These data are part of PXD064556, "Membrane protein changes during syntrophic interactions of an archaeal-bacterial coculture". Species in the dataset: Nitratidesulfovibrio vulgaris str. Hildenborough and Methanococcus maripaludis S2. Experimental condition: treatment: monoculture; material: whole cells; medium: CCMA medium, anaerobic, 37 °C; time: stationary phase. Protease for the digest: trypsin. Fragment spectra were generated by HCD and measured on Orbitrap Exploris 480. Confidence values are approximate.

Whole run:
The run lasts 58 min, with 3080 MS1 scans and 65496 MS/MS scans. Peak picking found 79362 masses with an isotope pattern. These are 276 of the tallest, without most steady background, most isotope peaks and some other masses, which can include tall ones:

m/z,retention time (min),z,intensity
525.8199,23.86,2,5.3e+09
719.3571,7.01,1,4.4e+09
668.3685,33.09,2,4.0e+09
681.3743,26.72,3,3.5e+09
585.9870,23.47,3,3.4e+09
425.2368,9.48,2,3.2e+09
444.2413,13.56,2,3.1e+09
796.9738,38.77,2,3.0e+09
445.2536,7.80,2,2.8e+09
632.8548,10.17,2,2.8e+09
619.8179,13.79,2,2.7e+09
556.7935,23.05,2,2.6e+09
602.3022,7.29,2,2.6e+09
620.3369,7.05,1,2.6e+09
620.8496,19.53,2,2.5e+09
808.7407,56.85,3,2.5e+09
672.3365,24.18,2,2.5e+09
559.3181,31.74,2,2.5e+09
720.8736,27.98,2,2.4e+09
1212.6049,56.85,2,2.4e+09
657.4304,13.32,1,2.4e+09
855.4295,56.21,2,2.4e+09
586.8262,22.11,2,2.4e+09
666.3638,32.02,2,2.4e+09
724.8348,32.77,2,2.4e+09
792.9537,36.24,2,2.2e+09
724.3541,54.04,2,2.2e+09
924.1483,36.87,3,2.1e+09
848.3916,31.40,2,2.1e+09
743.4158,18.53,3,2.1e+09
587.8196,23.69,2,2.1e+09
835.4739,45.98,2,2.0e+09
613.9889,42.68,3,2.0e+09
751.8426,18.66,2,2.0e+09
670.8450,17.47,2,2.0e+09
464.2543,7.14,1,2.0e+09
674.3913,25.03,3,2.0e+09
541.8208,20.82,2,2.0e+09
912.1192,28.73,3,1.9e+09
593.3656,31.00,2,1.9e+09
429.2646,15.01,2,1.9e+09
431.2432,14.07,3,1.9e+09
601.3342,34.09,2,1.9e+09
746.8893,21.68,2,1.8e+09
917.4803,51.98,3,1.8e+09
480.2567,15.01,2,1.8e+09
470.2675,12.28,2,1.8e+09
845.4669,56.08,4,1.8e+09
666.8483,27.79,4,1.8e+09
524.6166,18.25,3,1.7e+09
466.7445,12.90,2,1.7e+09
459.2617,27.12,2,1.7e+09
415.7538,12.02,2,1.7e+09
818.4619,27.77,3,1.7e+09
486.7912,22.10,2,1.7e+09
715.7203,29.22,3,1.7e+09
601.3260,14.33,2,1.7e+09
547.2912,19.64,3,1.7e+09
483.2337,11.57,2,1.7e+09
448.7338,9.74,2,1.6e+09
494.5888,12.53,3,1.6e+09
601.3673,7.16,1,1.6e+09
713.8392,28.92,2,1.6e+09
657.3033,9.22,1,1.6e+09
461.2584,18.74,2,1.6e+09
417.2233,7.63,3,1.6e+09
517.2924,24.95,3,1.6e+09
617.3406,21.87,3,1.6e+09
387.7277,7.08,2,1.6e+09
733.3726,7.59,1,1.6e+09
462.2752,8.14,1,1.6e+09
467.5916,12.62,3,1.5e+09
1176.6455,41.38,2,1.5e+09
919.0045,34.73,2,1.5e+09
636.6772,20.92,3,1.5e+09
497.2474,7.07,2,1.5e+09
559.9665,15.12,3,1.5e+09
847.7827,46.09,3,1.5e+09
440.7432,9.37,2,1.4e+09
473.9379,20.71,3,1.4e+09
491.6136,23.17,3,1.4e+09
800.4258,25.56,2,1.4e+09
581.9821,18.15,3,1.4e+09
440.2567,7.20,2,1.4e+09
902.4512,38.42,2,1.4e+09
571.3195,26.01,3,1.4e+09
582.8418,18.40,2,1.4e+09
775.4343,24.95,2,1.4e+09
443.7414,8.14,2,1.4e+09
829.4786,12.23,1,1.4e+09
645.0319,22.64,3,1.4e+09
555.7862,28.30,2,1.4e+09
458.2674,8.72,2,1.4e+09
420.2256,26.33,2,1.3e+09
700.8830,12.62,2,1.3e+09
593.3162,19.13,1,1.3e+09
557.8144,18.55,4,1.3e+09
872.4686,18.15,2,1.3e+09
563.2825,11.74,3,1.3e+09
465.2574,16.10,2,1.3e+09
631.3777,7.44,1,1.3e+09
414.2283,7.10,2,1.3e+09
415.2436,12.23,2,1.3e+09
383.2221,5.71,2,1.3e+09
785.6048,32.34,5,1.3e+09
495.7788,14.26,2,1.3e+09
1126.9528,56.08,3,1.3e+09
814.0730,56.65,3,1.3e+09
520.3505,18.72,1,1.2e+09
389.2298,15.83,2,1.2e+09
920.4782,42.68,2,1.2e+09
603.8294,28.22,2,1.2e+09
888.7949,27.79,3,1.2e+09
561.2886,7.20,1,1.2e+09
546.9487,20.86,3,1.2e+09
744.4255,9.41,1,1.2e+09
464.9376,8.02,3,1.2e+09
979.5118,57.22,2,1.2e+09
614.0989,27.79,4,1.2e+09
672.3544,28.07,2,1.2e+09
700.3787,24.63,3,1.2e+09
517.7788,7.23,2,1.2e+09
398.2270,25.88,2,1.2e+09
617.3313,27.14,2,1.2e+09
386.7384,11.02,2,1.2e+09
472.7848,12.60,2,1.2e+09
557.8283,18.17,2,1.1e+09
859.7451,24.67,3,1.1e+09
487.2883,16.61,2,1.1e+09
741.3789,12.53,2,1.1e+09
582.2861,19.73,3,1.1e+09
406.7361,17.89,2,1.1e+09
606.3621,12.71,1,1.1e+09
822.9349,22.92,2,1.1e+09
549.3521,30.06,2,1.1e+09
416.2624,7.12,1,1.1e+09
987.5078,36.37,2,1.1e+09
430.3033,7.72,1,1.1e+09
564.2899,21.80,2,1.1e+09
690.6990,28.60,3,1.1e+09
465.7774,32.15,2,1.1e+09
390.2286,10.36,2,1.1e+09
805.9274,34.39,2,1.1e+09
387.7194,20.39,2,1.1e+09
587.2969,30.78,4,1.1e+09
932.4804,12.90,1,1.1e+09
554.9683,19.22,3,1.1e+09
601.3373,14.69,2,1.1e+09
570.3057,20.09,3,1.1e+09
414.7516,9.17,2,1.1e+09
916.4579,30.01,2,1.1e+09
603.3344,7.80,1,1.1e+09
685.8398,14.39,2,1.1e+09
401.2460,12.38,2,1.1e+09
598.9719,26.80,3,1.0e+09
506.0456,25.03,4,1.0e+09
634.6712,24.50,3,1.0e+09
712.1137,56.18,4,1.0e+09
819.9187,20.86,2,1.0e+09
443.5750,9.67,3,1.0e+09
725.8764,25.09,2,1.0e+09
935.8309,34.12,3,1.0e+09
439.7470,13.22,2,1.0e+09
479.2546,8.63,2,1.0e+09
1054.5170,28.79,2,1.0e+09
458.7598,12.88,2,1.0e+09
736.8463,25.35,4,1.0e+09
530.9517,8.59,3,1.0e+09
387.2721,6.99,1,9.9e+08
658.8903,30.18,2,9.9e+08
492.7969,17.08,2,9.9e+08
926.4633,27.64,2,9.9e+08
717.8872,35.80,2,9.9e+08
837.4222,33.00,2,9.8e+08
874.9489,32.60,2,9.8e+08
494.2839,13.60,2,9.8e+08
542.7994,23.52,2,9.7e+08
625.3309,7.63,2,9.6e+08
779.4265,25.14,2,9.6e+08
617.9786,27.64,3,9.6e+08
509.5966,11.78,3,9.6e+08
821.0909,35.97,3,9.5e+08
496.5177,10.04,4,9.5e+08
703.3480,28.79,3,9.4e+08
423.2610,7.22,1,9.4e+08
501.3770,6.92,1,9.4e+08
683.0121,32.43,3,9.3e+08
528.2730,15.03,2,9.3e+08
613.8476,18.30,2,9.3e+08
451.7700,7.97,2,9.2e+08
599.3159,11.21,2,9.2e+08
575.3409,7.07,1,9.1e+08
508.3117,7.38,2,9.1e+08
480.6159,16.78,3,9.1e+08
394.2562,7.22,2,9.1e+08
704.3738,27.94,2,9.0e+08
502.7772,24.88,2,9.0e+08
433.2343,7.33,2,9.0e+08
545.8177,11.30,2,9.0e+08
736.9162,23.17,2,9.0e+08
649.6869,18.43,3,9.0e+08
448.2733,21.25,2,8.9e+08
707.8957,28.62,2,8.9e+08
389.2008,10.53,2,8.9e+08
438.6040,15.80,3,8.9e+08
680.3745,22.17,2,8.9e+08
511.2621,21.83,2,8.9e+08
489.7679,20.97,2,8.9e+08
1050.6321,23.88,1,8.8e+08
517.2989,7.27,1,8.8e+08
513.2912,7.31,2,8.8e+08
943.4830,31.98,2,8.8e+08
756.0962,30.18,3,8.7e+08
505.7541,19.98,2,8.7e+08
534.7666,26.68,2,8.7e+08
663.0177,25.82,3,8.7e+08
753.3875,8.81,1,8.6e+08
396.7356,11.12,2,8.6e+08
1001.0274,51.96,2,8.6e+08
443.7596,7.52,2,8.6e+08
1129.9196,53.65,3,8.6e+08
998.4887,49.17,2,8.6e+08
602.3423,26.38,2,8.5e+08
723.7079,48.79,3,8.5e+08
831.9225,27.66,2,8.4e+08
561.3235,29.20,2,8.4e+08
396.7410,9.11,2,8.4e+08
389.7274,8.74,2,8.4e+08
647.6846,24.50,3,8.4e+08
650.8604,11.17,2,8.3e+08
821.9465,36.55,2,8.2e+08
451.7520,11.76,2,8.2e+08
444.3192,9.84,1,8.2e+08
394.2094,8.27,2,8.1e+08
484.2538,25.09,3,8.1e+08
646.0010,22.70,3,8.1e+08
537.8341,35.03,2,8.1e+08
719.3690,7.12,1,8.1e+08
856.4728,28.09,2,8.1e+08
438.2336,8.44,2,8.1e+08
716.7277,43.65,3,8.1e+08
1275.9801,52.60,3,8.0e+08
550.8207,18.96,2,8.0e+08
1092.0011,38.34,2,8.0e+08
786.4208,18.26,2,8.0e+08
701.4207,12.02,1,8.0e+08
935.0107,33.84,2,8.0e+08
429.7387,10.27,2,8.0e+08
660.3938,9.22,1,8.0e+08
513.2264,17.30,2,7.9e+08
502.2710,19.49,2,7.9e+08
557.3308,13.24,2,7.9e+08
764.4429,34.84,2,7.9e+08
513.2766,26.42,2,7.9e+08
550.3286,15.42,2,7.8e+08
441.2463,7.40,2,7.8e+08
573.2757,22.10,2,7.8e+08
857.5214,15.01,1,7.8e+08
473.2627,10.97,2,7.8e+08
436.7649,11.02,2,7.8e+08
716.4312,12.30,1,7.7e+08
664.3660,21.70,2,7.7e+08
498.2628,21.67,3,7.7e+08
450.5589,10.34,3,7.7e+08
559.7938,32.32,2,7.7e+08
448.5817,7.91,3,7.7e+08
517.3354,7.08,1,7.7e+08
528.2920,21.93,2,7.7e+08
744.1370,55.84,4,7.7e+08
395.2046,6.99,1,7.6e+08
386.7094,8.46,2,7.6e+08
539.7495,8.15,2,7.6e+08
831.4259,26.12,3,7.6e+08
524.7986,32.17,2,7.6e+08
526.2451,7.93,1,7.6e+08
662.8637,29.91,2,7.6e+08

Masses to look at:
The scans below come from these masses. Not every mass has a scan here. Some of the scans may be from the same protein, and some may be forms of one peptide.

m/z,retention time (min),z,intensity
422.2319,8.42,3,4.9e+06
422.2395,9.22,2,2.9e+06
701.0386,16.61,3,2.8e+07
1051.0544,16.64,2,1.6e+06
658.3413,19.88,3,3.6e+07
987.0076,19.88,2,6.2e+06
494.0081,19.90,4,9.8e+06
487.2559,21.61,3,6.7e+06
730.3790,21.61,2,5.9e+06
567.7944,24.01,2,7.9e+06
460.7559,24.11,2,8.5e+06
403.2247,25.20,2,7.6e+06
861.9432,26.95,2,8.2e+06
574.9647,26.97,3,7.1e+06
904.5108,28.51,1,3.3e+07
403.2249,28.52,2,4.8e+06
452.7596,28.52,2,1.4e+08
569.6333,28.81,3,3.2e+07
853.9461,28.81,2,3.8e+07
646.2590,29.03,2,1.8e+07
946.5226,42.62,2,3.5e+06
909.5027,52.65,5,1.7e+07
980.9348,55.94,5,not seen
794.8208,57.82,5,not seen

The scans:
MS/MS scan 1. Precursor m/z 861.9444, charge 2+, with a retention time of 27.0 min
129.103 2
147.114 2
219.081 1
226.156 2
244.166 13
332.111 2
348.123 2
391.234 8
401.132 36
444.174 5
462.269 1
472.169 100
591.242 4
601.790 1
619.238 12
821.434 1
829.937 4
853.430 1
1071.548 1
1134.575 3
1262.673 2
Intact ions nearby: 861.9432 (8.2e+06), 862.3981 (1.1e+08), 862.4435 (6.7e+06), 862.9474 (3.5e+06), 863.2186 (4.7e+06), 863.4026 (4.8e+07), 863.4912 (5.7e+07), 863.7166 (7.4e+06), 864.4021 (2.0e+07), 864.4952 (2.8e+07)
Interpreted peaks: {"prec-CH4SO^2": 829.937, "y9": 1134.575, "y1": 147.114, "b3": 348.123, "y10": 1262.673, "y1-H2O": 129.103, "b10^2": 601.790, "b2": 219.081, "prec-NH3^2": 853.430}
Proposed sequence: M(ox)AELKNELQEFQVK
Probability correct: 90%
Also possible: -
Protein: Conserved hypothetical archaeal protein (MMP1030, Q6LYG1)

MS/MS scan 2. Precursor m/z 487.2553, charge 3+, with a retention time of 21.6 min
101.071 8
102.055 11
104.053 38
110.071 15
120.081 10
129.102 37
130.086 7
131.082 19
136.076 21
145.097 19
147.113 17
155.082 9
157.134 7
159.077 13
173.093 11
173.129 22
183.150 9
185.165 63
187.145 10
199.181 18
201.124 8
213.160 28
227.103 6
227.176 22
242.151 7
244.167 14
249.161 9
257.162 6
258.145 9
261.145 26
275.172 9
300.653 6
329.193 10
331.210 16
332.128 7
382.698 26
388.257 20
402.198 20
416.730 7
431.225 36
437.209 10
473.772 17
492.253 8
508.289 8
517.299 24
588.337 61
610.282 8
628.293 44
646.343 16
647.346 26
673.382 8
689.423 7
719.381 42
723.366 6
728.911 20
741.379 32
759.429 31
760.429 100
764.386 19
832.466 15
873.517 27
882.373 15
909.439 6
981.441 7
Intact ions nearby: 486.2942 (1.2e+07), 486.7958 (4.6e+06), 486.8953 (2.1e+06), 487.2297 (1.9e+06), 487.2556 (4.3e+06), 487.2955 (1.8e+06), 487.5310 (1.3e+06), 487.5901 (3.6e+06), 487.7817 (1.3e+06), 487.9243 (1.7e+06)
Interpreted peaks: {"y5": 588.337, "b6": 628.293, "y6": 719.381, "Imm-M": 104.053, "y1-H2O": 129.102, "b7": 741.379, "y4": 517.299, "b4": 402.198, "y3": 388.257, "a2": 131.082, "y1": 147.113, "y7": 832.466, "b2": 159.077, "Imm-E": 102.055, "y2-NH3": 258.145, "y2": 275.172, "Imm-Q": 101.071, "b6-H2O": 610.282, "int(MAE)": 332.128, "y1-NH3": 130.086, "b7-H2O": 723.366, "y2-H2O": 257.162}
Proposed sequence: ASKDPELMAELQK
Probability correct: 99%
Also possible: -
Protein: Conserved hypothetical archaeal protein (MMP1030, Q6LYG1)

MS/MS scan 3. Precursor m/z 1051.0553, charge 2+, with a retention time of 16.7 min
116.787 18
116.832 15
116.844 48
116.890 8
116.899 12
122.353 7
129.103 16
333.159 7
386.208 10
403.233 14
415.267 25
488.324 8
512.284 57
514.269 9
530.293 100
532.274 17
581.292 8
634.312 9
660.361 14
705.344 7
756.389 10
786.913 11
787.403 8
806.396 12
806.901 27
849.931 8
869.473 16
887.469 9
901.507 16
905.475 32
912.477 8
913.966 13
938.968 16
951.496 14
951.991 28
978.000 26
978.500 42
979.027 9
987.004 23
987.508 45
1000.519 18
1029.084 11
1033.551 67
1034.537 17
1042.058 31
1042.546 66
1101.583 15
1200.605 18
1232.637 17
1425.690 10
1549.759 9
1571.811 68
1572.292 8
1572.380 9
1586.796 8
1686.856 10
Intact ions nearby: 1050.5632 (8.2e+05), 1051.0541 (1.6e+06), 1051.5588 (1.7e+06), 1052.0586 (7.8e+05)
Interpreted peaks: {"b5": 530.293, "y13": 1571.811, "prec-NH3^2": 1042.546, "b5-H2O": 512.284, "y17^2 13C": 987.508, "y17-NH3^2": 978.500, "prec-H2O^2": 1042.058, "y16^2 13C": 951.991, "b17^2": 978.000, "b4": 415.267, "y17^2": 987.004, "b11": 1200.605, "b9": 1000.519, "y4": 532.274, "y10": 1232.637, "y1-H2O": 129.103, "y7": 901.507, "b8": 869.473, "y9": 1101.583, "y16^2": 951.496, "y3": 403.233, "y5": 660.361, "b16^2": 913.966, "y14": 1686.856, "b7": 756.389, "y3-NH3": 386.208, "y4-H2O": 514.269, "b15^2": 849.931}
Proposed sequence: KASKDPELMAELQKEQQK
Probability correct: 99%
Also possible: -
Protein: Conserved hypothetical archaeal protein (MMP1030, Q6LYG1)

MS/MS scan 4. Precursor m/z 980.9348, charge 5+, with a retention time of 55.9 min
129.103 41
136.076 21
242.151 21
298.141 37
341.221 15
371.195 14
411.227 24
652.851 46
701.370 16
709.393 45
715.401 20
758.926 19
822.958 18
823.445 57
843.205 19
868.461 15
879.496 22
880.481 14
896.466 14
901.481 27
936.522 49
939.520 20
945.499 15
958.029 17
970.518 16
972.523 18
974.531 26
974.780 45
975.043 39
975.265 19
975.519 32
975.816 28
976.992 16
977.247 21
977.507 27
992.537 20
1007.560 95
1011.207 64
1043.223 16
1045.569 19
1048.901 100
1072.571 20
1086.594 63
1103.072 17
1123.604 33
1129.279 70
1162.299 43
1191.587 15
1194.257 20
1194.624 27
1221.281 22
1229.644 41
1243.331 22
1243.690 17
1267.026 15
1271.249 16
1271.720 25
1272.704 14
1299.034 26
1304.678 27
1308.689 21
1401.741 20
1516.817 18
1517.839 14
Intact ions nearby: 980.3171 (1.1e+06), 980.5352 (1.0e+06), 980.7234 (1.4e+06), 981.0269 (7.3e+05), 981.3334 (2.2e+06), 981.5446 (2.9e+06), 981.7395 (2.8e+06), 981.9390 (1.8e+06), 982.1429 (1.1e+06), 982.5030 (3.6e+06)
Interpreted peaks: -
Proposed sequence: unidentified

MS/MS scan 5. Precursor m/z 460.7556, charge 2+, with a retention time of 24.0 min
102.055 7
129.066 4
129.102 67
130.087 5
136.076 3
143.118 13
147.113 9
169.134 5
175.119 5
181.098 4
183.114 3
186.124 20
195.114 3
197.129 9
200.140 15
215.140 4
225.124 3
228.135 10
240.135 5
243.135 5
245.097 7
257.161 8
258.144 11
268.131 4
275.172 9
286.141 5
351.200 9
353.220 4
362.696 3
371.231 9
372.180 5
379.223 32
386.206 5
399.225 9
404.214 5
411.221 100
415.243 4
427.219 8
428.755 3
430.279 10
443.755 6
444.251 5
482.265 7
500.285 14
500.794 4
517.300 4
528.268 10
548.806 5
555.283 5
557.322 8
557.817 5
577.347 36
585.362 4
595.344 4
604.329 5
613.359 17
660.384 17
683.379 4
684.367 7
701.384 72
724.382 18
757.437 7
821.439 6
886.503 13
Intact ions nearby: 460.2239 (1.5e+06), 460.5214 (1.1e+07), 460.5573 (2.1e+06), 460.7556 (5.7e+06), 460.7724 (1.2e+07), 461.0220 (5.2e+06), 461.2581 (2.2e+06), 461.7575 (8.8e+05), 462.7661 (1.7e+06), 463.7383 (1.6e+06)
Interpreted peaks: {"y7^2": 411.221, "y5": 577.347, "y7-CH4SO^2": 379.223, "y6": 724.382, "y6-CH4SO": 660.384, "y4": 430.279, "b2": 197.129, "y7-CH4SO": 757.437, "y7": 821.439, "a2": 169.134, "y1": 175.119, "y6^2": 362.696, "prec-CH4SO^2": 428.755}
Proposed sequence: VPM(ox)FAIAR
Probability correct: 99%
Also possible: -
Protein: Large ribosomal subunit protein eL39 (rpl39e, Q6M0V9)
Further peaks fit a co-eluting peptide: IKELEINLGKPSLEQK, 4+, precursor 460.52. Ions: y1 147.113, y2 275.172, b3 371.231, y3 404.214, y4 517.300, y5 604.329, b5 613.359, y6 701.384, y8 886.503

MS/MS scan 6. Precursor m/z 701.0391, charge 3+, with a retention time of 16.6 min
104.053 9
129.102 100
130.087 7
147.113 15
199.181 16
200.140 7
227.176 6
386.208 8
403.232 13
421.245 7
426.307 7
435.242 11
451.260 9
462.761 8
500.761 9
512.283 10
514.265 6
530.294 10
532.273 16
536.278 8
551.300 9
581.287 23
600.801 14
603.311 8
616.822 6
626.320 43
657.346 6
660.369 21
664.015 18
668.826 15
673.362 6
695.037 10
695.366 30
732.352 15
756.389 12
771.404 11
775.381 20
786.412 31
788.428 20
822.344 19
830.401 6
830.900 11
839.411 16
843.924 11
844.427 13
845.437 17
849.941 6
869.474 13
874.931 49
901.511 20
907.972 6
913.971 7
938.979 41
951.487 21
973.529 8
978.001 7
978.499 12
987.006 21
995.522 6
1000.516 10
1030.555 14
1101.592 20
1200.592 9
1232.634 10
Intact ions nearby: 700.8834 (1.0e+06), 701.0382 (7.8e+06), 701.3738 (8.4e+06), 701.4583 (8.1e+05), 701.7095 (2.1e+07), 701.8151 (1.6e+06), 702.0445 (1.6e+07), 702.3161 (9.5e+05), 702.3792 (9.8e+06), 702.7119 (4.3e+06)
The same neutral mass as scan 3, at another charge and at about the same time. The peaks in common include that scan's y3, y4, y5, y7, y9, y10, y16^2 and y17^2.
Interpreted peaks: {"y1-H2O": 129.102, "y13^2": 786.412, "prec-NH3^3": 695.366, "y16^2": 951.487, "y17^2": 987.006, "y5": 660.369, "y6": 788.428, "y7": 901.511, "y9": 1101.592, "y4": 532.273, "y1": 147.113, "y8": 1030.555, "b11^2": 600.801, "y3": 403.232, "b8": 869.474, "y14^2 13C": 844.427, "b7": 756.389, "y17-NH3^2": 978.499, "b8^2": 435.242, "y14^2": 843.924, "y6-NH3": 771.404, "b5": 530.294, "y10": 1232.634, "prec-H2O^3": 695.037, "b9": 1000.516, "b5-H2O": 512.283, "y7^2": 451.260, "b11": 1200.592, "Imm-M": 104.053, "b9^2": 500.761, "y9^2": 551.300, "y3-NH3": 386.208, "b10^2": 536.278, "b16^2": 913.971, "b17^2": 978.001, "b2": 200.140, "y1-NH3": 130.087, "y11^2": 673.362, "y10^2": 616.822, "b12^2": 657.346, "b15^2": 849.941, "y4-H2O": 514.265, "y15^2": 907.972}
Proposed sequence: KASKDPELMAELQKEQQK
Probability correct: 99%
Also possible: -
Protein: Conserved hypothetical archaeal protein (MMP1030, Q6LYG1)
Further peaks fit a co-eluting peptide: ILKAQGTAESMKIEAEGQAK, 3+, precursor 701.71. Ions: b2 227.176, b4 426.307, y6 603.311, y7 732.352, y8 845.437, y9 973.529

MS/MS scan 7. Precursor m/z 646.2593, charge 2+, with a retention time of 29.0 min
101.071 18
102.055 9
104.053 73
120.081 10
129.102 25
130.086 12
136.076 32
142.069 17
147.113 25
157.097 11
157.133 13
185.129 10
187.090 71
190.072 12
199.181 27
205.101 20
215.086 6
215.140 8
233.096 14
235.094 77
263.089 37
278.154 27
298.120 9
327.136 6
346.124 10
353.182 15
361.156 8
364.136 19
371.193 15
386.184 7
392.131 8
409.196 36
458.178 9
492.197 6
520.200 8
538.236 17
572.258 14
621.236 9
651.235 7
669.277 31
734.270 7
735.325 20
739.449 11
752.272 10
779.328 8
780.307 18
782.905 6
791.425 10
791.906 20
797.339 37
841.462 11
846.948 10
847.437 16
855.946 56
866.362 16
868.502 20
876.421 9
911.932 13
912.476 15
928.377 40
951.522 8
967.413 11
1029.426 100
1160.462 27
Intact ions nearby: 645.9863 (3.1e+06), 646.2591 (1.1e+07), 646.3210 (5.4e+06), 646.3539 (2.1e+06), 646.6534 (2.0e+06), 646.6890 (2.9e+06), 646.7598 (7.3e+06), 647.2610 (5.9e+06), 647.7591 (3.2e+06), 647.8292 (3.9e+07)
Interpreted peaks: {"y8": 1029.426, "a2": 235.094, "Imm-M": 104.053, "y7": 928.377, "b2": 263.089, "y6": 797.339, "y3": 409.196, "y5": 669.277, "y2": 278.154, "y9": 1160.462, "y1": 147.113, "y1-H2O": 129.102, "int(MT-CO)": 205.101, "b3": 364.136, "y6-NH3": 780.307, "Imm-Q": 101.071, "y4": 538.236, "int(MT)": 233.096, "y1-NH3": 130.086, "b3-H2O": 346.124, "Imm-E": 102.055, "int(MEM)": 392.131, "int(TMQ)": 361.156, "y6-H2O": 779.328, "int(MT-H2O)": 215.086, "int(MTMQ)": 492.197}
Proposed sequence: MMTMQMEMMK
Probability correct: 99%
Also possible: -
Protein: Conserved hypothetical archaeal protein (MMP1030, Q6LYG1)
Further peaks fit a co-eluting peptide: LALRPTSETTMYYMMK, 3+, precursor 645.99. Ions: b2 185.129, y4 572.258, y5 735.325, b7 739.449, y6 866.362, y7 967.413

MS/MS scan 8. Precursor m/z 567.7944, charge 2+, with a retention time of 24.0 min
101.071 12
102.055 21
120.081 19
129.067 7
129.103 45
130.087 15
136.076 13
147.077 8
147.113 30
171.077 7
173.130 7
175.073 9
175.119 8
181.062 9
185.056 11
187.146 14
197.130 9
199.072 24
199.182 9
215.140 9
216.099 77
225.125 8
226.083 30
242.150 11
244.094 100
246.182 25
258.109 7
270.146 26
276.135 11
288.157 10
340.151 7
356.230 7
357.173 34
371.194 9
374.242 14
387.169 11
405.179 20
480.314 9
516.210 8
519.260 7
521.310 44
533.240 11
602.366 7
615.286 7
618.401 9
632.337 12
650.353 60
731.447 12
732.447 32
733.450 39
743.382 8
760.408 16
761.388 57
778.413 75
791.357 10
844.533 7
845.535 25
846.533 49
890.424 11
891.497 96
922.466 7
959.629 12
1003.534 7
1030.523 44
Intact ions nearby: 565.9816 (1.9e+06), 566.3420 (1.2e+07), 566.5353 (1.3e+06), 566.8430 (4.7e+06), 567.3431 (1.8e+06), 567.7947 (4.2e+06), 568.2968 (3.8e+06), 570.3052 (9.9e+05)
Interpreted peaks: {"b2": 244.094, "y7": 891.497, "a2": 216.099, "y6": 778.413, "y5": 650.353, "y6-NH3": 761.388, "y1-H2O": 129.103, "y4": 521.310, "b2-H2O": 226.083, "y1": 147.113, "y2": 246.182, "Imm-E": 102.055, "int(QEF)": 405.179, "Imm-F": 120.081, "y6-H2O": 760.408, "y1-NH3": 130.087, "y3": 374.242, "y5-H2O": 632.337, "Imm-Q": 101.071, "int(QEFQ)": 533.240, "int(QEF-H2O)": 387.169, "int(FQ)": 276.135, "int(LQ)": 242.150, "int(ELQ)": 371.194, "y3-H2O": 356.230, "b3-NH3": 340.151, "int(QE)": 258.109}
Proposed sequence: NELQEFQVK
Probability correct: 99%
Also possible: -
Protein: Conserved hypothetical archaeal protein (MMP1030, Q6LYG1)

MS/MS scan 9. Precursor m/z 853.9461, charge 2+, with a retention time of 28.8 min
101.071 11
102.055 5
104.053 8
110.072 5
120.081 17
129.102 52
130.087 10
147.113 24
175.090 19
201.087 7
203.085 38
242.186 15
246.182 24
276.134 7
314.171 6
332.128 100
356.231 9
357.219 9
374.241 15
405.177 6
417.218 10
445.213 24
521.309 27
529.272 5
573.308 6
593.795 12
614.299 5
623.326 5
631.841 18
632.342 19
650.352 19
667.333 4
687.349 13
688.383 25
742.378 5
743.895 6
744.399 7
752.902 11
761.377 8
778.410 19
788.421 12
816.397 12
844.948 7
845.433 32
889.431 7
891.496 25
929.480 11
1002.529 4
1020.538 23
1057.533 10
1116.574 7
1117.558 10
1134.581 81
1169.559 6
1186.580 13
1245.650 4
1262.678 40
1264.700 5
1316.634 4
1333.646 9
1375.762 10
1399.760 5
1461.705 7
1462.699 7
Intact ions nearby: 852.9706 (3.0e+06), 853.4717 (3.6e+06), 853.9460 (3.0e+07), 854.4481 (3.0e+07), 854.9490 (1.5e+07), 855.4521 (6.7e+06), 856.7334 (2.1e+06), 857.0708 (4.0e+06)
Against scan 1, this peptide measures about 16.00 Da lighter. The peaks in common include that scan's y1, y9 and y10. Shifted by that mass, divided by the ion's charge: scan 1's b2 to 203.085, b3 to 332.128, b10^2 to 593.795.
Interpreted peaks: {"b3": 332.128, "y9": 1134.581, "y1-H2O": 129.102, "y10": 1262.678, "b2": 203.085, "prec-NH3^2": 845.433, "y4": 521.309, "y7": 891.496, "y11^2": 688.383, "y2": 246.182, "y1": 147.113, "b4": 445.213, "y8": 1020.538, "y5": 650.352, "a2": 175.090, "y6": 778.410, "y5-H2O": 632.342, "y10^2": 631.841, "Imm-F": 120.081, "int(LK)": 242.186, "y3": 374.241, "b10": 1186.580, "b6": 687.349, "b7": 816.397, "b10^2": 593.795, "y13^2": 788.421, "b8": 929.480, "Imm-Q": 101.071, "y12^2": 752.902, "b9": 1057.533, "y11": 1375.762, "y9-NH3": 1117.558, "a4": 417.218, "y1-NH3": 130.087, "y3-H2O": 356.231, "b11": 1333.646, "Imm-M": 104.053, "y12-NH3^2": 744.399, "b12 13C": 1462.699, "b12": 1461.705, "y9-H2O": 1116.574, "int(FQ)": 276.134, "int(AE)": 201.087, "int(AEL)": 314.171, "int(QEF)": 405.177, "b5": 573.308, "y12-H2O^2": 743.895, "b10-NH3": 1169.559, "Imm-E": 102.055, "b9^2": 529.272, "y10-NH3^2": 623.326, "y10-NH3": 1245.650, "b11^2": 667.333, "y8-H2O": 1002.529}
Proposed sequence: MAELKNELQEFQVK
Probability correct: 99%
Also possible: -
Protein: Conserved hypothetical archaeal protein (MMP1030, Q6LYG1)

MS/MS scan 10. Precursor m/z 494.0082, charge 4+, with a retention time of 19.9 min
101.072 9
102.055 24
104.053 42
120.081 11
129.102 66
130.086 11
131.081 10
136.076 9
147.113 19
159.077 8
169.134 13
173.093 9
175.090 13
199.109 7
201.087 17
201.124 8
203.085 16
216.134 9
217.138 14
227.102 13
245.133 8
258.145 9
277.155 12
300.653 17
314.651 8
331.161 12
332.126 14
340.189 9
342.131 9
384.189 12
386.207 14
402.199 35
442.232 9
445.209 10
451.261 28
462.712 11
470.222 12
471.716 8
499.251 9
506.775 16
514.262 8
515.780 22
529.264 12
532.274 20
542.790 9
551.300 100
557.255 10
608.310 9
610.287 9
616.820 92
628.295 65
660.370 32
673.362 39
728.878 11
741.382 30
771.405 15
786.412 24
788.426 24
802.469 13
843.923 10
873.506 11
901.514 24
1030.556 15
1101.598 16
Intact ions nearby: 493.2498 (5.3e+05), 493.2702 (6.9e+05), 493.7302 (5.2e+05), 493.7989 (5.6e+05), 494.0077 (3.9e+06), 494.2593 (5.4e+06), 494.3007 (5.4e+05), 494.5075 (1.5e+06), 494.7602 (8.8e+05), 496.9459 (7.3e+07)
Compared with scan 6, the neutral mass is about 128.09 Da lighter. Shared peaks include scan 6's y7^2, y8, y9, y9^2, y10^2, y11^2, y13^2 and y14^2. Shifted by that mass: scan 6's b5 to 402.199 (b4 here), b7 to 628.295 (b6 here), b8 to 741.382 (b7 here).
Interpreted peaks: {"y9^2": 551.300, "y10^2": 616.820, "y1-H2O": 129.102, "b6": 628.295, "Imm-M": 104.053, "y11^2": 673.362, "b4": 402.199, "y5": 660.370, "b7": 741.382, "y7^2": 451.261, "y7": 901.514, "y13^2": 786.412, "y6": 788.426, "Imm-E": 102.055, "y8^2": 515.780, "y4": 532.274, "y1": 147.113, "int(AE)": 201.087, "int(MA)": 203.085, "y9": 1101.598, "y8-H2O^2": 506.775, "y6-NH3": 771.405, "y8": 1030.556, "y3-NH3": 386.207, "int(MAE)": 332.126, "int(LM-CO)": 217.138, "int(MA-CO)": 175.090, "int(PE)": 227.102, "int(SKD)": 331.161, "int(KDPE)": 470.222, "b4-H2O": 384.189, "y1-NH3": 130.086, "y12-H2O^2": 728.878, "a2": 131.081, "y14^2": 843.923, "b6-H2O": 610.287, "int(SK)": 216.134, "int(DPE)": 342.131, "Imm-Q": 101.072, "y2-NH3": 258.145, "int(AELQ)": 442.232, "y10-NH3^2": 608.310, "int(PEL)": 340.189, "b5": 499.251, "int(AE-CO)": 173.093, "y9-NH3^2": 542.790, "b6^2": 314.651, "y4-H2O": 514.262, "b2": 159.077, "int(LM)": 245.133, "int(PE-CO)": 199.109}
Proposed sequence: ASKDPELMAELQKEQQK
Probability correct: 99%
Also possible: -
Protein: Conserved hypothetical archaeal protein (MMP1030, Q6LYG1)

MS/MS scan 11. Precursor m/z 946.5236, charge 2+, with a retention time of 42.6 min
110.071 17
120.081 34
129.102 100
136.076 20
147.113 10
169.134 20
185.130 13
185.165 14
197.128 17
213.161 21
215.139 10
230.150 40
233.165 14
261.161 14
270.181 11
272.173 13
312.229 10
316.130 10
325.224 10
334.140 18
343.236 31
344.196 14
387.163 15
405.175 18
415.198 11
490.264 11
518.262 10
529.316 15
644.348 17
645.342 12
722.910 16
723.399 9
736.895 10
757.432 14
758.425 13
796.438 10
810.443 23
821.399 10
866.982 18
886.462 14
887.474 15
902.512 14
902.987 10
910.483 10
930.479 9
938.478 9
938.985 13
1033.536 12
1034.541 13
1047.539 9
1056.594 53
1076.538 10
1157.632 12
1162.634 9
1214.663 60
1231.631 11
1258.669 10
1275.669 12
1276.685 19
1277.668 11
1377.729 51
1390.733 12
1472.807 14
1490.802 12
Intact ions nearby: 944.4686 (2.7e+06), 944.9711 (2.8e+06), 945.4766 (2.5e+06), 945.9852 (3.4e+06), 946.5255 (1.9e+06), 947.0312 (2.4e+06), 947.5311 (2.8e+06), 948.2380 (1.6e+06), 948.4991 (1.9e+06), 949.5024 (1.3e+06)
Interpreted peaks: -
Proposed sequence: no peptide assigned

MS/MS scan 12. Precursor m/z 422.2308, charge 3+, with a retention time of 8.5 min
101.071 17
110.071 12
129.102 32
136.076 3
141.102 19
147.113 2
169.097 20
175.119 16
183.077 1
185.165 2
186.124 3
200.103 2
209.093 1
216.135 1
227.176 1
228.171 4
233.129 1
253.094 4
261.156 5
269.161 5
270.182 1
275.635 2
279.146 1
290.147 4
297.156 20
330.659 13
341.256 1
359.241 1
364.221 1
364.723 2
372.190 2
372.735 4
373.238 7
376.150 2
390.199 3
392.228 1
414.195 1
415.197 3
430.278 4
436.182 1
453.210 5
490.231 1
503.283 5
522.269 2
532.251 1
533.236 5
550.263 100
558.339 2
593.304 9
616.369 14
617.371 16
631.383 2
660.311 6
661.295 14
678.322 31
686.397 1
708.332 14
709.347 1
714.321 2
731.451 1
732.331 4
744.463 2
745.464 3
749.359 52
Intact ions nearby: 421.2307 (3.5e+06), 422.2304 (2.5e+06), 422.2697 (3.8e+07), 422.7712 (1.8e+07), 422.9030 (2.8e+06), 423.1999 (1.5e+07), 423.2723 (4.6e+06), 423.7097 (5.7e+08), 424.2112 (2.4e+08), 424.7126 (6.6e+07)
Interpreted peaks: -
Proposed sequence: not identified

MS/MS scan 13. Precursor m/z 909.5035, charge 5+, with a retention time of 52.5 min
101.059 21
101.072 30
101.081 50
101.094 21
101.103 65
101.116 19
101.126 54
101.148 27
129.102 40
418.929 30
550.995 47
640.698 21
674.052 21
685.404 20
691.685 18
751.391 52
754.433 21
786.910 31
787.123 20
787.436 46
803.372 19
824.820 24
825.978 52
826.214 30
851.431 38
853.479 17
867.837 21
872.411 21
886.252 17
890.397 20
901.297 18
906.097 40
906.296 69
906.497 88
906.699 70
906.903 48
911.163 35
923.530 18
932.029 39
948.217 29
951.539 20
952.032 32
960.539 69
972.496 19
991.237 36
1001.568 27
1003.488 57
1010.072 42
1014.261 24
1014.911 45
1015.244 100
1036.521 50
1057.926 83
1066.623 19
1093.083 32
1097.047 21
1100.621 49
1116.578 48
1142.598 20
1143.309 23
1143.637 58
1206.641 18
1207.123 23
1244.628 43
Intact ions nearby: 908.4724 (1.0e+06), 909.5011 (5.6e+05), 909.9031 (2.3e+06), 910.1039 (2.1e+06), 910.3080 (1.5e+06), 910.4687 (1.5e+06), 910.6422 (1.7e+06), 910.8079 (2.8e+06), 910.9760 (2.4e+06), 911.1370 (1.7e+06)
Interpreted peaks: -
Proposed sequence: no peptide assigned

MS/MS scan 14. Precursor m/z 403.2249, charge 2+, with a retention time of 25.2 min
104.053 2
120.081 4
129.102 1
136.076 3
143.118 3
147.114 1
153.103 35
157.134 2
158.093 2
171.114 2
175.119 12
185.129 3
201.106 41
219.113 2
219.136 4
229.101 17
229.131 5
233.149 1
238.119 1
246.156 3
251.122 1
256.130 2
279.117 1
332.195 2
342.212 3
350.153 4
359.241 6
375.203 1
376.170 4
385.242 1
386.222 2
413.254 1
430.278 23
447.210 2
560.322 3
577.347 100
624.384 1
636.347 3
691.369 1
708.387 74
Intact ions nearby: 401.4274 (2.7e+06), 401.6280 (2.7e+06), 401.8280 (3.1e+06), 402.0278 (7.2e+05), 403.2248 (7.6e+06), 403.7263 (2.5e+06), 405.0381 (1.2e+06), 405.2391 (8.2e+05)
Compared with scan 5, this peptide measures about 115.06 Da lighter. The peaks in common include that scan's y1, y4 and y5.
Interpreted peaks: {"y5": 577.347, "y6": 708.387, "a2": 201.106, "y4": 430.278, "b2": 229.101, "y1": 175.119, "y3": 359.241, "y2-NH3": 229.131, "Imm-F": 120.081, "int(MFA)": 350.153, "b3": 376.170, "y3-NH3": 342.212, "y5-NH3": 560.322, "y2": 246.156, "int(AI)": 185.129, "Imm-M": 104.053, "int(FA)": 219.113, "int(AI-CO)": 157.134, "int(FAI)": 332.195, "y1-NH3": 158.093, "b4": 447.210, "int(MF-CO)": 251.122, "int(MF)": 279.117, "y4-NH3": 413.254}
Proposed sequence: PMFAIAR
Probability correct: 99%
Also possible: -
Protein: Large ribosomal subunit protein eL39 (rpl39e, Q6M0V9)

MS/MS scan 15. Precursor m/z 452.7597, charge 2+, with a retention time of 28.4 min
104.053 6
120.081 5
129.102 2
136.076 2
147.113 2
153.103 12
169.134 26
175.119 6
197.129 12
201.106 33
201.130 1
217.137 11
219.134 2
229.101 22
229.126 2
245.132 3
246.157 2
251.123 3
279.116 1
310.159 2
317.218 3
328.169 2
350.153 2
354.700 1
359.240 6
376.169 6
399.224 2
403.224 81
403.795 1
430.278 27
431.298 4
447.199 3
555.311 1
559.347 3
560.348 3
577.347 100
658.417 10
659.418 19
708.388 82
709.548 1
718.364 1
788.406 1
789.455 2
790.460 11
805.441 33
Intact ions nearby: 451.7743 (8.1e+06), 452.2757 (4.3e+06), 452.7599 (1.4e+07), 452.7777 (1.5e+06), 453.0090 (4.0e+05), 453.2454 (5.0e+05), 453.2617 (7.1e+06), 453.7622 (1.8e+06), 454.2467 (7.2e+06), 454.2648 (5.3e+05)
Compared with scan 5, the neutral mass is about 15.99 Da lighter. Recurring here: that scan's b2, y1, y4 and y5. Shifted by that mass, divided by the ion's charge: that scan's y6 to 708.388, y6^2 to 354.700, y7 to 805.441, y7^2 to 403.224.
Interpreted peaks: {"y5": 577.347, "y6": 708.388, "y7^2": 403.224, "int(PM-CO)": 201.106, "y7": 805.441, "y4": 430.278, "a2": 169.134, "int(PM)": 229.101, "b2": 197.129, "int(PMF)": 376.169, "y1": 175.119, "Imm-M": 104.053, "y3": 359.240, "Imm-F": 120.081, "int(MF-CO)": 251.123, "int(MFA)": 350.153, "y2": 246.157, "b3": 328.169, "b3-H2O": 310.159, "int(MF)": 279.116, "y6^2": 354.700}
Proposed sequence: VPMFAIAR
Probability correct: 99%
Also possible: -
Protein: Large ribosomal subunit protein eL39 (rpl39e, Q6M0V9)
Further peaks fit a co-eluting peptide: LMVEIGIK, 2+, precursor 451.77. Ions: y1 147.113, b2 245.132, y3 317.218, y5 559.347, y6 658.417, y7 789.455

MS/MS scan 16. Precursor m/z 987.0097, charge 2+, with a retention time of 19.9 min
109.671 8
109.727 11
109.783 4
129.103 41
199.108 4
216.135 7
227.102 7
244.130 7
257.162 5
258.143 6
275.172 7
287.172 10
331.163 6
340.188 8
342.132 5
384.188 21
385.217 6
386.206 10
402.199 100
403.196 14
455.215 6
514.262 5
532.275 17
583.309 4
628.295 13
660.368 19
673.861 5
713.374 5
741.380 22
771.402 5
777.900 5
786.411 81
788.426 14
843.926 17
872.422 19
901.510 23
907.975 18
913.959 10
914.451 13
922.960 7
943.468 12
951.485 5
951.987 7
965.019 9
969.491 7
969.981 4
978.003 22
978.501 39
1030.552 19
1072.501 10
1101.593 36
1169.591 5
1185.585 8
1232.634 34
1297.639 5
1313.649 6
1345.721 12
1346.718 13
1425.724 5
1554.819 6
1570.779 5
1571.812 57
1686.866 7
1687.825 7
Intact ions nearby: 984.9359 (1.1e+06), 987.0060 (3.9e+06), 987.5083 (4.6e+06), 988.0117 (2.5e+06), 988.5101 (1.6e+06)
The same neutral mass as scan 10, at another charge and at about the same time. The peaks in common include scan 10's y4, y5, y6, y7, y8, y9, y13^2 and y14^2.
Interpreted peaks: {"b4": 402.199, "y13^2": 786.411, "y13": 1571.812, "y1-H2O": 129.103, "prec-NH3^2": 978.501, "y9": 1101.593, "y10": 1232.634, "y7": 901.510, "b7": 741.380, "prec-H2O^2": 978.003, "b4-H2O": 384.188, "y5": 660.368, "y8": 1030.552, "b8": 872.422, "y15^2": 907.975, "y14^2": 843.926, "y4": 532.275, "y6": 788.426, "b6": 628.295, "y11 13C": 1346.718, "y11": 1345.721, "b9": 943.468, "y3-NH3": 386.206, "b10": 1072.501, "b3": 287.172, "b16^2": 913.959, "int(PEL)": 340.188, "b11": 1185.585, "int(KD)": 244.130, "y16^2 13C": 951.987, "int(SK)": 216.135, "int(PE)": 227.102, "y2": 275.172, "b12": 1313.649, "y2-NH3": 258.143, "int(DPEL)": 455.215, "int(SKD)": 331.163, "y3-H2O": 385.217, "y2-H2O": 257.162, "y6-NH3": 771.402, "y13-NH3^2": 777.900, "y4-H2O": 514.262, "int(DPE)": 342.132, "y16^2": 951.485, "b14": 1570.779, "int(PE-CO)": 199.108}
Proposed sequence: ASKDPELMAELQKEQQK
Probability correct: 99%
Also possible: -
Protein: Conserved hypothetical archaeal protein (MMP1030, Q6LYG1)

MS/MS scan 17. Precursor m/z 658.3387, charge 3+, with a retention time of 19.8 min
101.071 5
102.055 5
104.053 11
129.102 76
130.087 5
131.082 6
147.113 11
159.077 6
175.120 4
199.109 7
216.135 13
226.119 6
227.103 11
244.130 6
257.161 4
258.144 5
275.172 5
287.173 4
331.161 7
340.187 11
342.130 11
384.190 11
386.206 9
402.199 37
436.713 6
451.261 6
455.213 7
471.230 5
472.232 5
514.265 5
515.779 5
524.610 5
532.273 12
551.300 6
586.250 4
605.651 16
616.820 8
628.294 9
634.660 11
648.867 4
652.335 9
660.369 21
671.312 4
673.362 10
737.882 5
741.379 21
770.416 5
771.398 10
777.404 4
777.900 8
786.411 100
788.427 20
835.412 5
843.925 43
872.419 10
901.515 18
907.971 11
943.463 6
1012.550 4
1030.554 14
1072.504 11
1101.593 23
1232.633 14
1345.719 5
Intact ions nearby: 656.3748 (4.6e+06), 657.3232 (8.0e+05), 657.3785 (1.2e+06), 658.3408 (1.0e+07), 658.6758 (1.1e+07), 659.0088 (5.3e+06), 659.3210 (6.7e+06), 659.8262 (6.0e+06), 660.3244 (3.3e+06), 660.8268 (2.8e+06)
Same neutral mass as scan 10, in a different charge state and at about the same time. Recurring here: that scan's y8, y8^2, y9, y9^2, y10^2, y11^2, y13^2 and y14^2.
Interpreted peaks: {"y13^2": 786.411, "y1-H2O": 129.102, "y14^2": 843.925, "b4": 402.199, "y9": 1101.593, "y5": 660.369, "b7": 741.379, "y6": 788.427, "y7": 901.515, "y15^3": 605.651, "y8": 1030.554, "y10": 1232.633, "int(SK)": 216.135, "y4": 532.273, "y16^3": 634.660, "int(PE)": 227.103, "int(DPE)": 342.130, "b4-H2O": 384.190, "Imm-M": 104.053, "y15^2": 907.971, "b10": 1072.504, "int(PEL)": 340.187, "y1": 147.113, "b8": 872.419, "y11^2": 673.362, "y6-NH3": 771.398, "b6": 628.294, "y3-NH3": 386.206, "prec-H2O^3": 652.335, "y10^2": 616.820, "y13-NH3^2": 777.900, "int(PE-CO)": 199.109, "int(DPEL)": 455.213, "int(SKD)": 331.161, "y9^2": 551.300, "y7^2": 451.261, "a2": 131.082, "b2": 159.077, "b9": 943.463, "int(KD)": 244.130, "b8^2": 436.713, "y14-NH3^2": 835.412, "y12^2": 737.882, "y2": 275.172, "y1-NH3": 130.087, "y4-H2O": 514.265, "y2-NH3": 258.144, "b9^2": 472.232, "y11": 1345.719, "int(PELM)": 471.230, "Imm-E": 102.055, "Imm-Q": 101.071, "y8^2": 515.779, "y6-H2O": 770.416, "int(PELMAE)": 671.312, "b3": 287.173, "y8-H2O": 1012.550, "y2-H2O": 257.161, "y13-H2O^2": 777.404}
Proposed sequence: ASKDPELMAELQKEQQK
Probability correct: 99%
Also possible: -
Protein: Conserved hypothetical archaeal protein (MMP1030, Q6LYG1)

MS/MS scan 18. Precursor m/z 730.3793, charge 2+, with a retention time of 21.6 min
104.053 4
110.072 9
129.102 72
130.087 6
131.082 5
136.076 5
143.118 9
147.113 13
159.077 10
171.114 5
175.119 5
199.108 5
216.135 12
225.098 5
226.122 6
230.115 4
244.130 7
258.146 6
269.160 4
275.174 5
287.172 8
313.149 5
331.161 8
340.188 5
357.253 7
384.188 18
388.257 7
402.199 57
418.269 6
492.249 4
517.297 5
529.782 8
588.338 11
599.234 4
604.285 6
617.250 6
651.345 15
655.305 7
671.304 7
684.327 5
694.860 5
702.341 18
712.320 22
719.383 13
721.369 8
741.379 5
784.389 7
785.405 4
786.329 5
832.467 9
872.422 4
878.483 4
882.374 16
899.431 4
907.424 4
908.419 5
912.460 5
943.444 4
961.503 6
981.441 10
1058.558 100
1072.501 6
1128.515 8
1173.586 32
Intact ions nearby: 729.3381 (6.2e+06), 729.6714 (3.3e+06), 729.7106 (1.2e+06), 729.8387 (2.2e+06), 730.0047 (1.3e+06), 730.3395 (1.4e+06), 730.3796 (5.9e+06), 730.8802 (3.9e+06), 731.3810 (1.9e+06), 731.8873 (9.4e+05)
Same neutral mass as scan 2, in a different charge state and at about the same time. The peaks in common include that scan's b7, y1, y2, y3, y4, y5, y6 and y7.
Interpreted peaks: {"y9": 1058.558, "y1-H2O": 129.102, "b4": 402.199, "y10": 1173.586, "b4-H2O": 384.188, "y11^2": 651.345, "y6": 719.383, "y1": 147.113, "int(SK)": 216.135, "y5": 588.338, "b2": 159.077, "y7": 832.467, "prec-H2O^2": 721.369, "int(SKD)": 331.161, "y9^2": 529.782, "b3": 287.172, "y3": 388.257, "int(KD)": 244.130, "y1-NH3": 130.087, "b10": 1072.501, "y2-NH3": 258.146, "y8": 961.503, "y4": 517.297, "a2": 131.082, "y12^2": 694.860, "b7": 741.379, "y2": 275.174, "int(PEL)": 340.188, "b3-H2O": 269.160, "b8": 872.422, "Imm-M": 104.053}
Proposed sequence: ASKDPELMAELQK
Probability correct: 99%
Also possible: -
Protein: Conserved hypothetical archaeal protein (MMP1030, Q6LYG1)

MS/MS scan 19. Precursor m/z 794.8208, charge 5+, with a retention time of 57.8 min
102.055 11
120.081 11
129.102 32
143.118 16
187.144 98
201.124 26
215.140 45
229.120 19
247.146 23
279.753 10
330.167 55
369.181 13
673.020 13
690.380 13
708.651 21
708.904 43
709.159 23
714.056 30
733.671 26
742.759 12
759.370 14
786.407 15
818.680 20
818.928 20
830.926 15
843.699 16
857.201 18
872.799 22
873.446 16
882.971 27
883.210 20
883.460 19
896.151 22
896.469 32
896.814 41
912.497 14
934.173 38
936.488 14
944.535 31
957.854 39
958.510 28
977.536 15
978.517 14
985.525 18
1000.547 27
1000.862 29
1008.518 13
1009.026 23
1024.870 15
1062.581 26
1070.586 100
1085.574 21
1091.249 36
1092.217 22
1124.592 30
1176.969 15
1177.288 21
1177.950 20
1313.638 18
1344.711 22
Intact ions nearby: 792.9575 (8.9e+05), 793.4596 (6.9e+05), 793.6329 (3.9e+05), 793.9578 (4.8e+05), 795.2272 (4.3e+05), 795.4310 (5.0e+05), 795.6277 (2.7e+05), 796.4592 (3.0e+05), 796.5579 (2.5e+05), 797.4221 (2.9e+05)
Interpreted peaks: -
Proposed sequence: unidentified

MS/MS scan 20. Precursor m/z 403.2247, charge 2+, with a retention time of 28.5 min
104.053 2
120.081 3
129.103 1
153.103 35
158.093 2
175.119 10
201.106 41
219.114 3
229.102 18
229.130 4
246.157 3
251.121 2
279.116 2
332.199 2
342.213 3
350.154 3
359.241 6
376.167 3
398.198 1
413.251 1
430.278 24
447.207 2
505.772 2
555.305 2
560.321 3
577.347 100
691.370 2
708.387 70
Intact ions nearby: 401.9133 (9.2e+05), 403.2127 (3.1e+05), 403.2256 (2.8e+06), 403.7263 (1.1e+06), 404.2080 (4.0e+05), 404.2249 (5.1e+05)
Same precursor as scan 14, but 3 min later. The peaks in common include scan 14's b3, b4, y1, y2, y3, y4, y5 and y6.
Interpreted peaks: {"y5": 577.347, "y6": 708.387, "a2": 201.106, "y4": 430.278, "b2": 229.102, "y1": 175.119, "y3": 359.241, "y2-NH3": 229.130, "Imm-F": 120.081, "int(MFA)": 350.154, "y2": 246.157, "y5-NH3": 560.321, "b3": 376.167, "int(FA)": 219.114, "y3-NH3": 342.213, "int(MF-CO)": 251.121, "Imm-M": 104.053, "int(FAI)": 332.199, "int(MF)": 279.116, "y1-NH3": 158.093, "b4": 447.207, "y4-NH3": 413.251}
Proposed sequence: PMFAIAR
Probability correct: 99%
Also possible: -
Protein: Large ribosomal subunit protein eL39 (rpl39e, Q6M0V9)

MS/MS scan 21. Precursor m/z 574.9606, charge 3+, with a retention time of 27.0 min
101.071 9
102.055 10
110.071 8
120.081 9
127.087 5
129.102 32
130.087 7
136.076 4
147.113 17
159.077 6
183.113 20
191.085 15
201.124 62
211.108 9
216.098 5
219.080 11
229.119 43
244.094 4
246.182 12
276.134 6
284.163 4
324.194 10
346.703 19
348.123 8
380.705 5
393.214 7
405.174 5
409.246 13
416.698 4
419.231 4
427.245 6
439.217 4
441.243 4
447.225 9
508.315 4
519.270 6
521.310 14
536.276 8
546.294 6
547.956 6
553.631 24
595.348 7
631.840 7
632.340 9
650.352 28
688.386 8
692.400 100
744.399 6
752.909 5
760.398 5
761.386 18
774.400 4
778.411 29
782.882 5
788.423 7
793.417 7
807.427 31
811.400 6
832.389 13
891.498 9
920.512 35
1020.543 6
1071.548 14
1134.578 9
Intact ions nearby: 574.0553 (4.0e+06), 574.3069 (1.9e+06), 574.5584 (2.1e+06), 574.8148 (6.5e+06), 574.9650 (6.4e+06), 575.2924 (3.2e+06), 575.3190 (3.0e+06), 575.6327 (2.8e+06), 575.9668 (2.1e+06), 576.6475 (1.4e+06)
Same neutral mass as scan 1, at another charge and at about the same time. Shared peaks include that scan's b2, b3, y1 and y9.
Interpreted peaks: {"y1-H2O": 129.102, "y6": 778.411, "y5": 650.352, "prec-CH4SO^3": 553.631, "y6-NH3": 761.386, "y1": 147.113, "a2": 191.085, "y4": 521.310, "b7": 832.389, "y2": 246.182, "b2": 219.080, "Imm-E": 102.055, "y5-H2O": 632.340, "y9": 1134.578, "Imm-Q": 101.071, "y7": 891.498, "Imm-F": 120.081, "b3": 348.123, "y11^2": 688.386, "y1-NH3": 130.087, "y13^2": 788.423, "y10^2": 631.840, "y12-NH3^2": 744.399, "y8": 1020.543, "y12^2": 752.909, "y6-H2O": 760.398, "y6-H2O^2": 380.705, "b7^2": 416.698}
Proposed sequence: M(ox)AELKNELQEFQVK
Probability correct: 90%
Also possible: -
Protein: Conserved hypothetical archaeal protein (MMP1030, Q6LYG1)

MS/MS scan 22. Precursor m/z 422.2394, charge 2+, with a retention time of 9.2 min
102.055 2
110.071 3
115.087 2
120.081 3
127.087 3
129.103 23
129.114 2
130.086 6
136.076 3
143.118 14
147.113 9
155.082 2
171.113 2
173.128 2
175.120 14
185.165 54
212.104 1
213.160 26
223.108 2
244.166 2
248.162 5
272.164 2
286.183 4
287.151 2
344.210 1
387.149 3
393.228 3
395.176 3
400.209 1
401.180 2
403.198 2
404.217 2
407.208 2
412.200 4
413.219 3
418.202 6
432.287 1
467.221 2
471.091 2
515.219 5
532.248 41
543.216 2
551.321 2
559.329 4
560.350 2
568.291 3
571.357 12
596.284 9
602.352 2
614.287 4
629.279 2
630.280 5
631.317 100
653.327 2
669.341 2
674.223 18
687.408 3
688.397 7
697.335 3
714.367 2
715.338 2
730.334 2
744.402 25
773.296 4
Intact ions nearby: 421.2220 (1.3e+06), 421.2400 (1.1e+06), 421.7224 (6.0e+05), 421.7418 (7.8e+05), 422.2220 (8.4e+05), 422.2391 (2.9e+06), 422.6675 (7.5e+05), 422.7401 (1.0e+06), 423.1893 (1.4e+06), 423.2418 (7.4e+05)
Interpreted peaks: {"y5": 631.317, "a2": 185.165, "y4": 532.248, "b2": 213.160, "y6": 744.402, "y1": 175.120, "y3": 418.202, "y4-NH3": 515.219, "y5-NH3": 614.287, "y3-NH3": 401.180, "Imm-R": 129.114}
Proposed sequence: VLVNQDR
Probability correct: 90%
Also possible: -
Protein: Conserved hypothetical archaeal protein (MMP1030, Q6LYG1)

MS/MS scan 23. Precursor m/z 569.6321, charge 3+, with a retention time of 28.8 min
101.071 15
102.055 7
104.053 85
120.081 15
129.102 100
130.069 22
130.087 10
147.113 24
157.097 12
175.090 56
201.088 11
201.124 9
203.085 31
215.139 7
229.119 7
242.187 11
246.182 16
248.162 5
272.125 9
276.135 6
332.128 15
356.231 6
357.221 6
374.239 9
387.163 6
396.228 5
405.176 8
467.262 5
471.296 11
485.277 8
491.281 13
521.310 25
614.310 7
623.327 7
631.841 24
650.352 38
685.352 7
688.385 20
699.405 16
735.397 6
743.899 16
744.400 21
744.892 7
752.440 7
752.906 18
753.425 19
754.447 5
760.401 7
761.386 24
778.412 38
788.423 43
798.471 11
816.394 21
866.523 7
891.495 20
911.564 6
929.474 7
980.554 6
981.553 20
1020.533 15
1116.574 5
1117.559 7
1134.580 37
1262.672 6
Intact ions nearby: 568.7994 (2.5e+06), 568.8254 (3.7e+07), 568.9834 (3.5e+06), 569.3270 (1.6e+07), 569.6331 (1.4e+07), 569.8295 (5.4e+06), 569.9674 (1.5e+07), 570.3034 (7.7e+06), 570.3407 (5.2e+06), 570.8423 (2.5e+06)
Same neutral mass as scan 9, at another charge and at about the same time. The peaks in common include scan 9's y7, y8, y9, y10, y10^2, y11^2, y12^2 and y13^2.
Interpreted peaks: {"y1-H2O": 129.102, "Imm-M": 104.053, "a2": 175.090, "y13^2": 788.423, "y5": 650.352, "y6": 778.412, "y9": 1134.580, "b2": 203.085, "y4": 521.310, "y6-NH3": 761.386, "y1": 147.113, "y10^2": 631.841, "b7": 816.394, "y12-H2O^2 13C": 744.400, "y7": 891.495, "y11^2": 688.385, "y12^2": 752.906, "y12-H2O^2": 743.899, "y2": 246.182, "y8": 1020.533, "Imm-F": 120.081, "Imm-Q": 101.071, "b3": 332.128, "int(AE)": 201.088, "int(LK)": 242.187, "y1-NH3": 130.087, "y3": 374.239, "int(QEF)": 405.176, "int(ELKN)": 485.277, "Imm-E": 102.055, "y9-NH3": 1117.559, "b8": 929.474, "y10-NH3^2": 623.327, "y6-H2O": 760.401, "int(FQ)": 276.135, "y10": 1262.672, "y3-H2O": 356.231, "y9-H2O": 1116.574}
Proposed sequence: MAELKNELQEFQVK
Probability correct: 99%
Also possible: -
Protein: Conserved hypothetical archaeal protein (MMP1030, Q6LYG1)
Further peaks fit a co-eluting peptide: EVLVEVPNIK, 2+, precursor 570.34. Ions: b2 229.119, y4 471.296, y6 699.405, y7 798.471, y8 911.564

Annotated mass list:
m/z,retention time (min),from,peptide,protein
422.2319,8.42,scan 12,unlabelled,-
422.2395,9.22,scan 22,VLVNQDR,Conserved hypothetical archaeal protein (Q6LYG1)
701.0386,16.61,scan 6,KASKDPELMAELQKEQQK,Conserved hypothetical archaeal protein (Q6LYG1)
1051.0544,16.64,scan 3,KASKDPELMAELQKEQQK,Conserved hypothetical archaeal protein (Q6LYG1)
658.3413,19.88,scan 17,ASKDPELMAELQKEQQK,Conserved hypothetical archaeal protein (Q6LYG1)
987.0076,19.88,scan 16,ASKDPELMAELQKEQQK,Conserved hypothetical archaeal protein (Q6LYG1)
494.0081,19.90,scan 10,ASKDPELMAELQKEQQK,Conserved hypothetical archaeal protein (Q6LYG1)
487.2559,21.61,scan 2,ASKDPELMAELQK,Conserved hypothetical archaeal protein (Q6LYG1)
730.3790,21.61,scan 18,ASKDPELMAELQK,Conserved hypothetical archaeal protein (Q6LYG1)
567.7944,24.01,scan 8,NELQEFQVK,Conserved hypothetical archaeal protein (Q6LYG1)
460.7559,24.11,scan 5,VPM(ox)FAIAR,rpl39e
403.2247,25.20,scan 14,PMFAIAR,rpl39e
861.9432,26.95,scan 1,M(ox)AELKNELQEFQVK,Conserved hypothetical archaeal protein (Q6LYG1)
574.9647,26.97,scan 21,M(ox)AELKNELQEFQVK,Conserved hypothetical archaeal protein (Q6LYG1)
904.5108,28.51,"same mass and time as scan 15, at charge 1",VPMFAIAR,rpl39e
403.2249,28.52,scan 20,PMFAIAR,rpl39e
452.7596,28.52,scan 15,VPMFAIAR,rpl39e
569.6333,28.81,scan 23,MAELKNELQEFQVK,Conserved hypothetical archaeal protein (Q6LYG1)
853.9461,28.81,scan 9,MAELKNELQEFQVK,Conserved hypothetical archaeal protein (Q6LYG1)
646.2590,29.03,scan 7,MMTMQMEMMK,Conserved hypothetical archaeal protein (Q6LYG1)
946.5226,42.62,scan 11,unlabelled,-
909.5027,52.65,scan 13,unlabelled,-
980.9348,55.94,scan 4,unlabelled,-
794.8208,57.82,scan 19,unlabelled,-

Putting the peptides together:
- Scans 1, 2, 3, 6, 7, 8, 9, 10, 16, 17, 18, 21, 22 and 23: 7 peptides of Conserved hypothetical archaeal protein (MMP1030, Q6LYG1). These scans cover residues 47-67 and 70-97 of its 198 residues.
- Scans 5, 14, 15 and 20: 2 peptides of Large ribosomal subunit protein eL39 (rpl39e, Q6M0V9). These scans cover residues 23-30 of its 51 residues.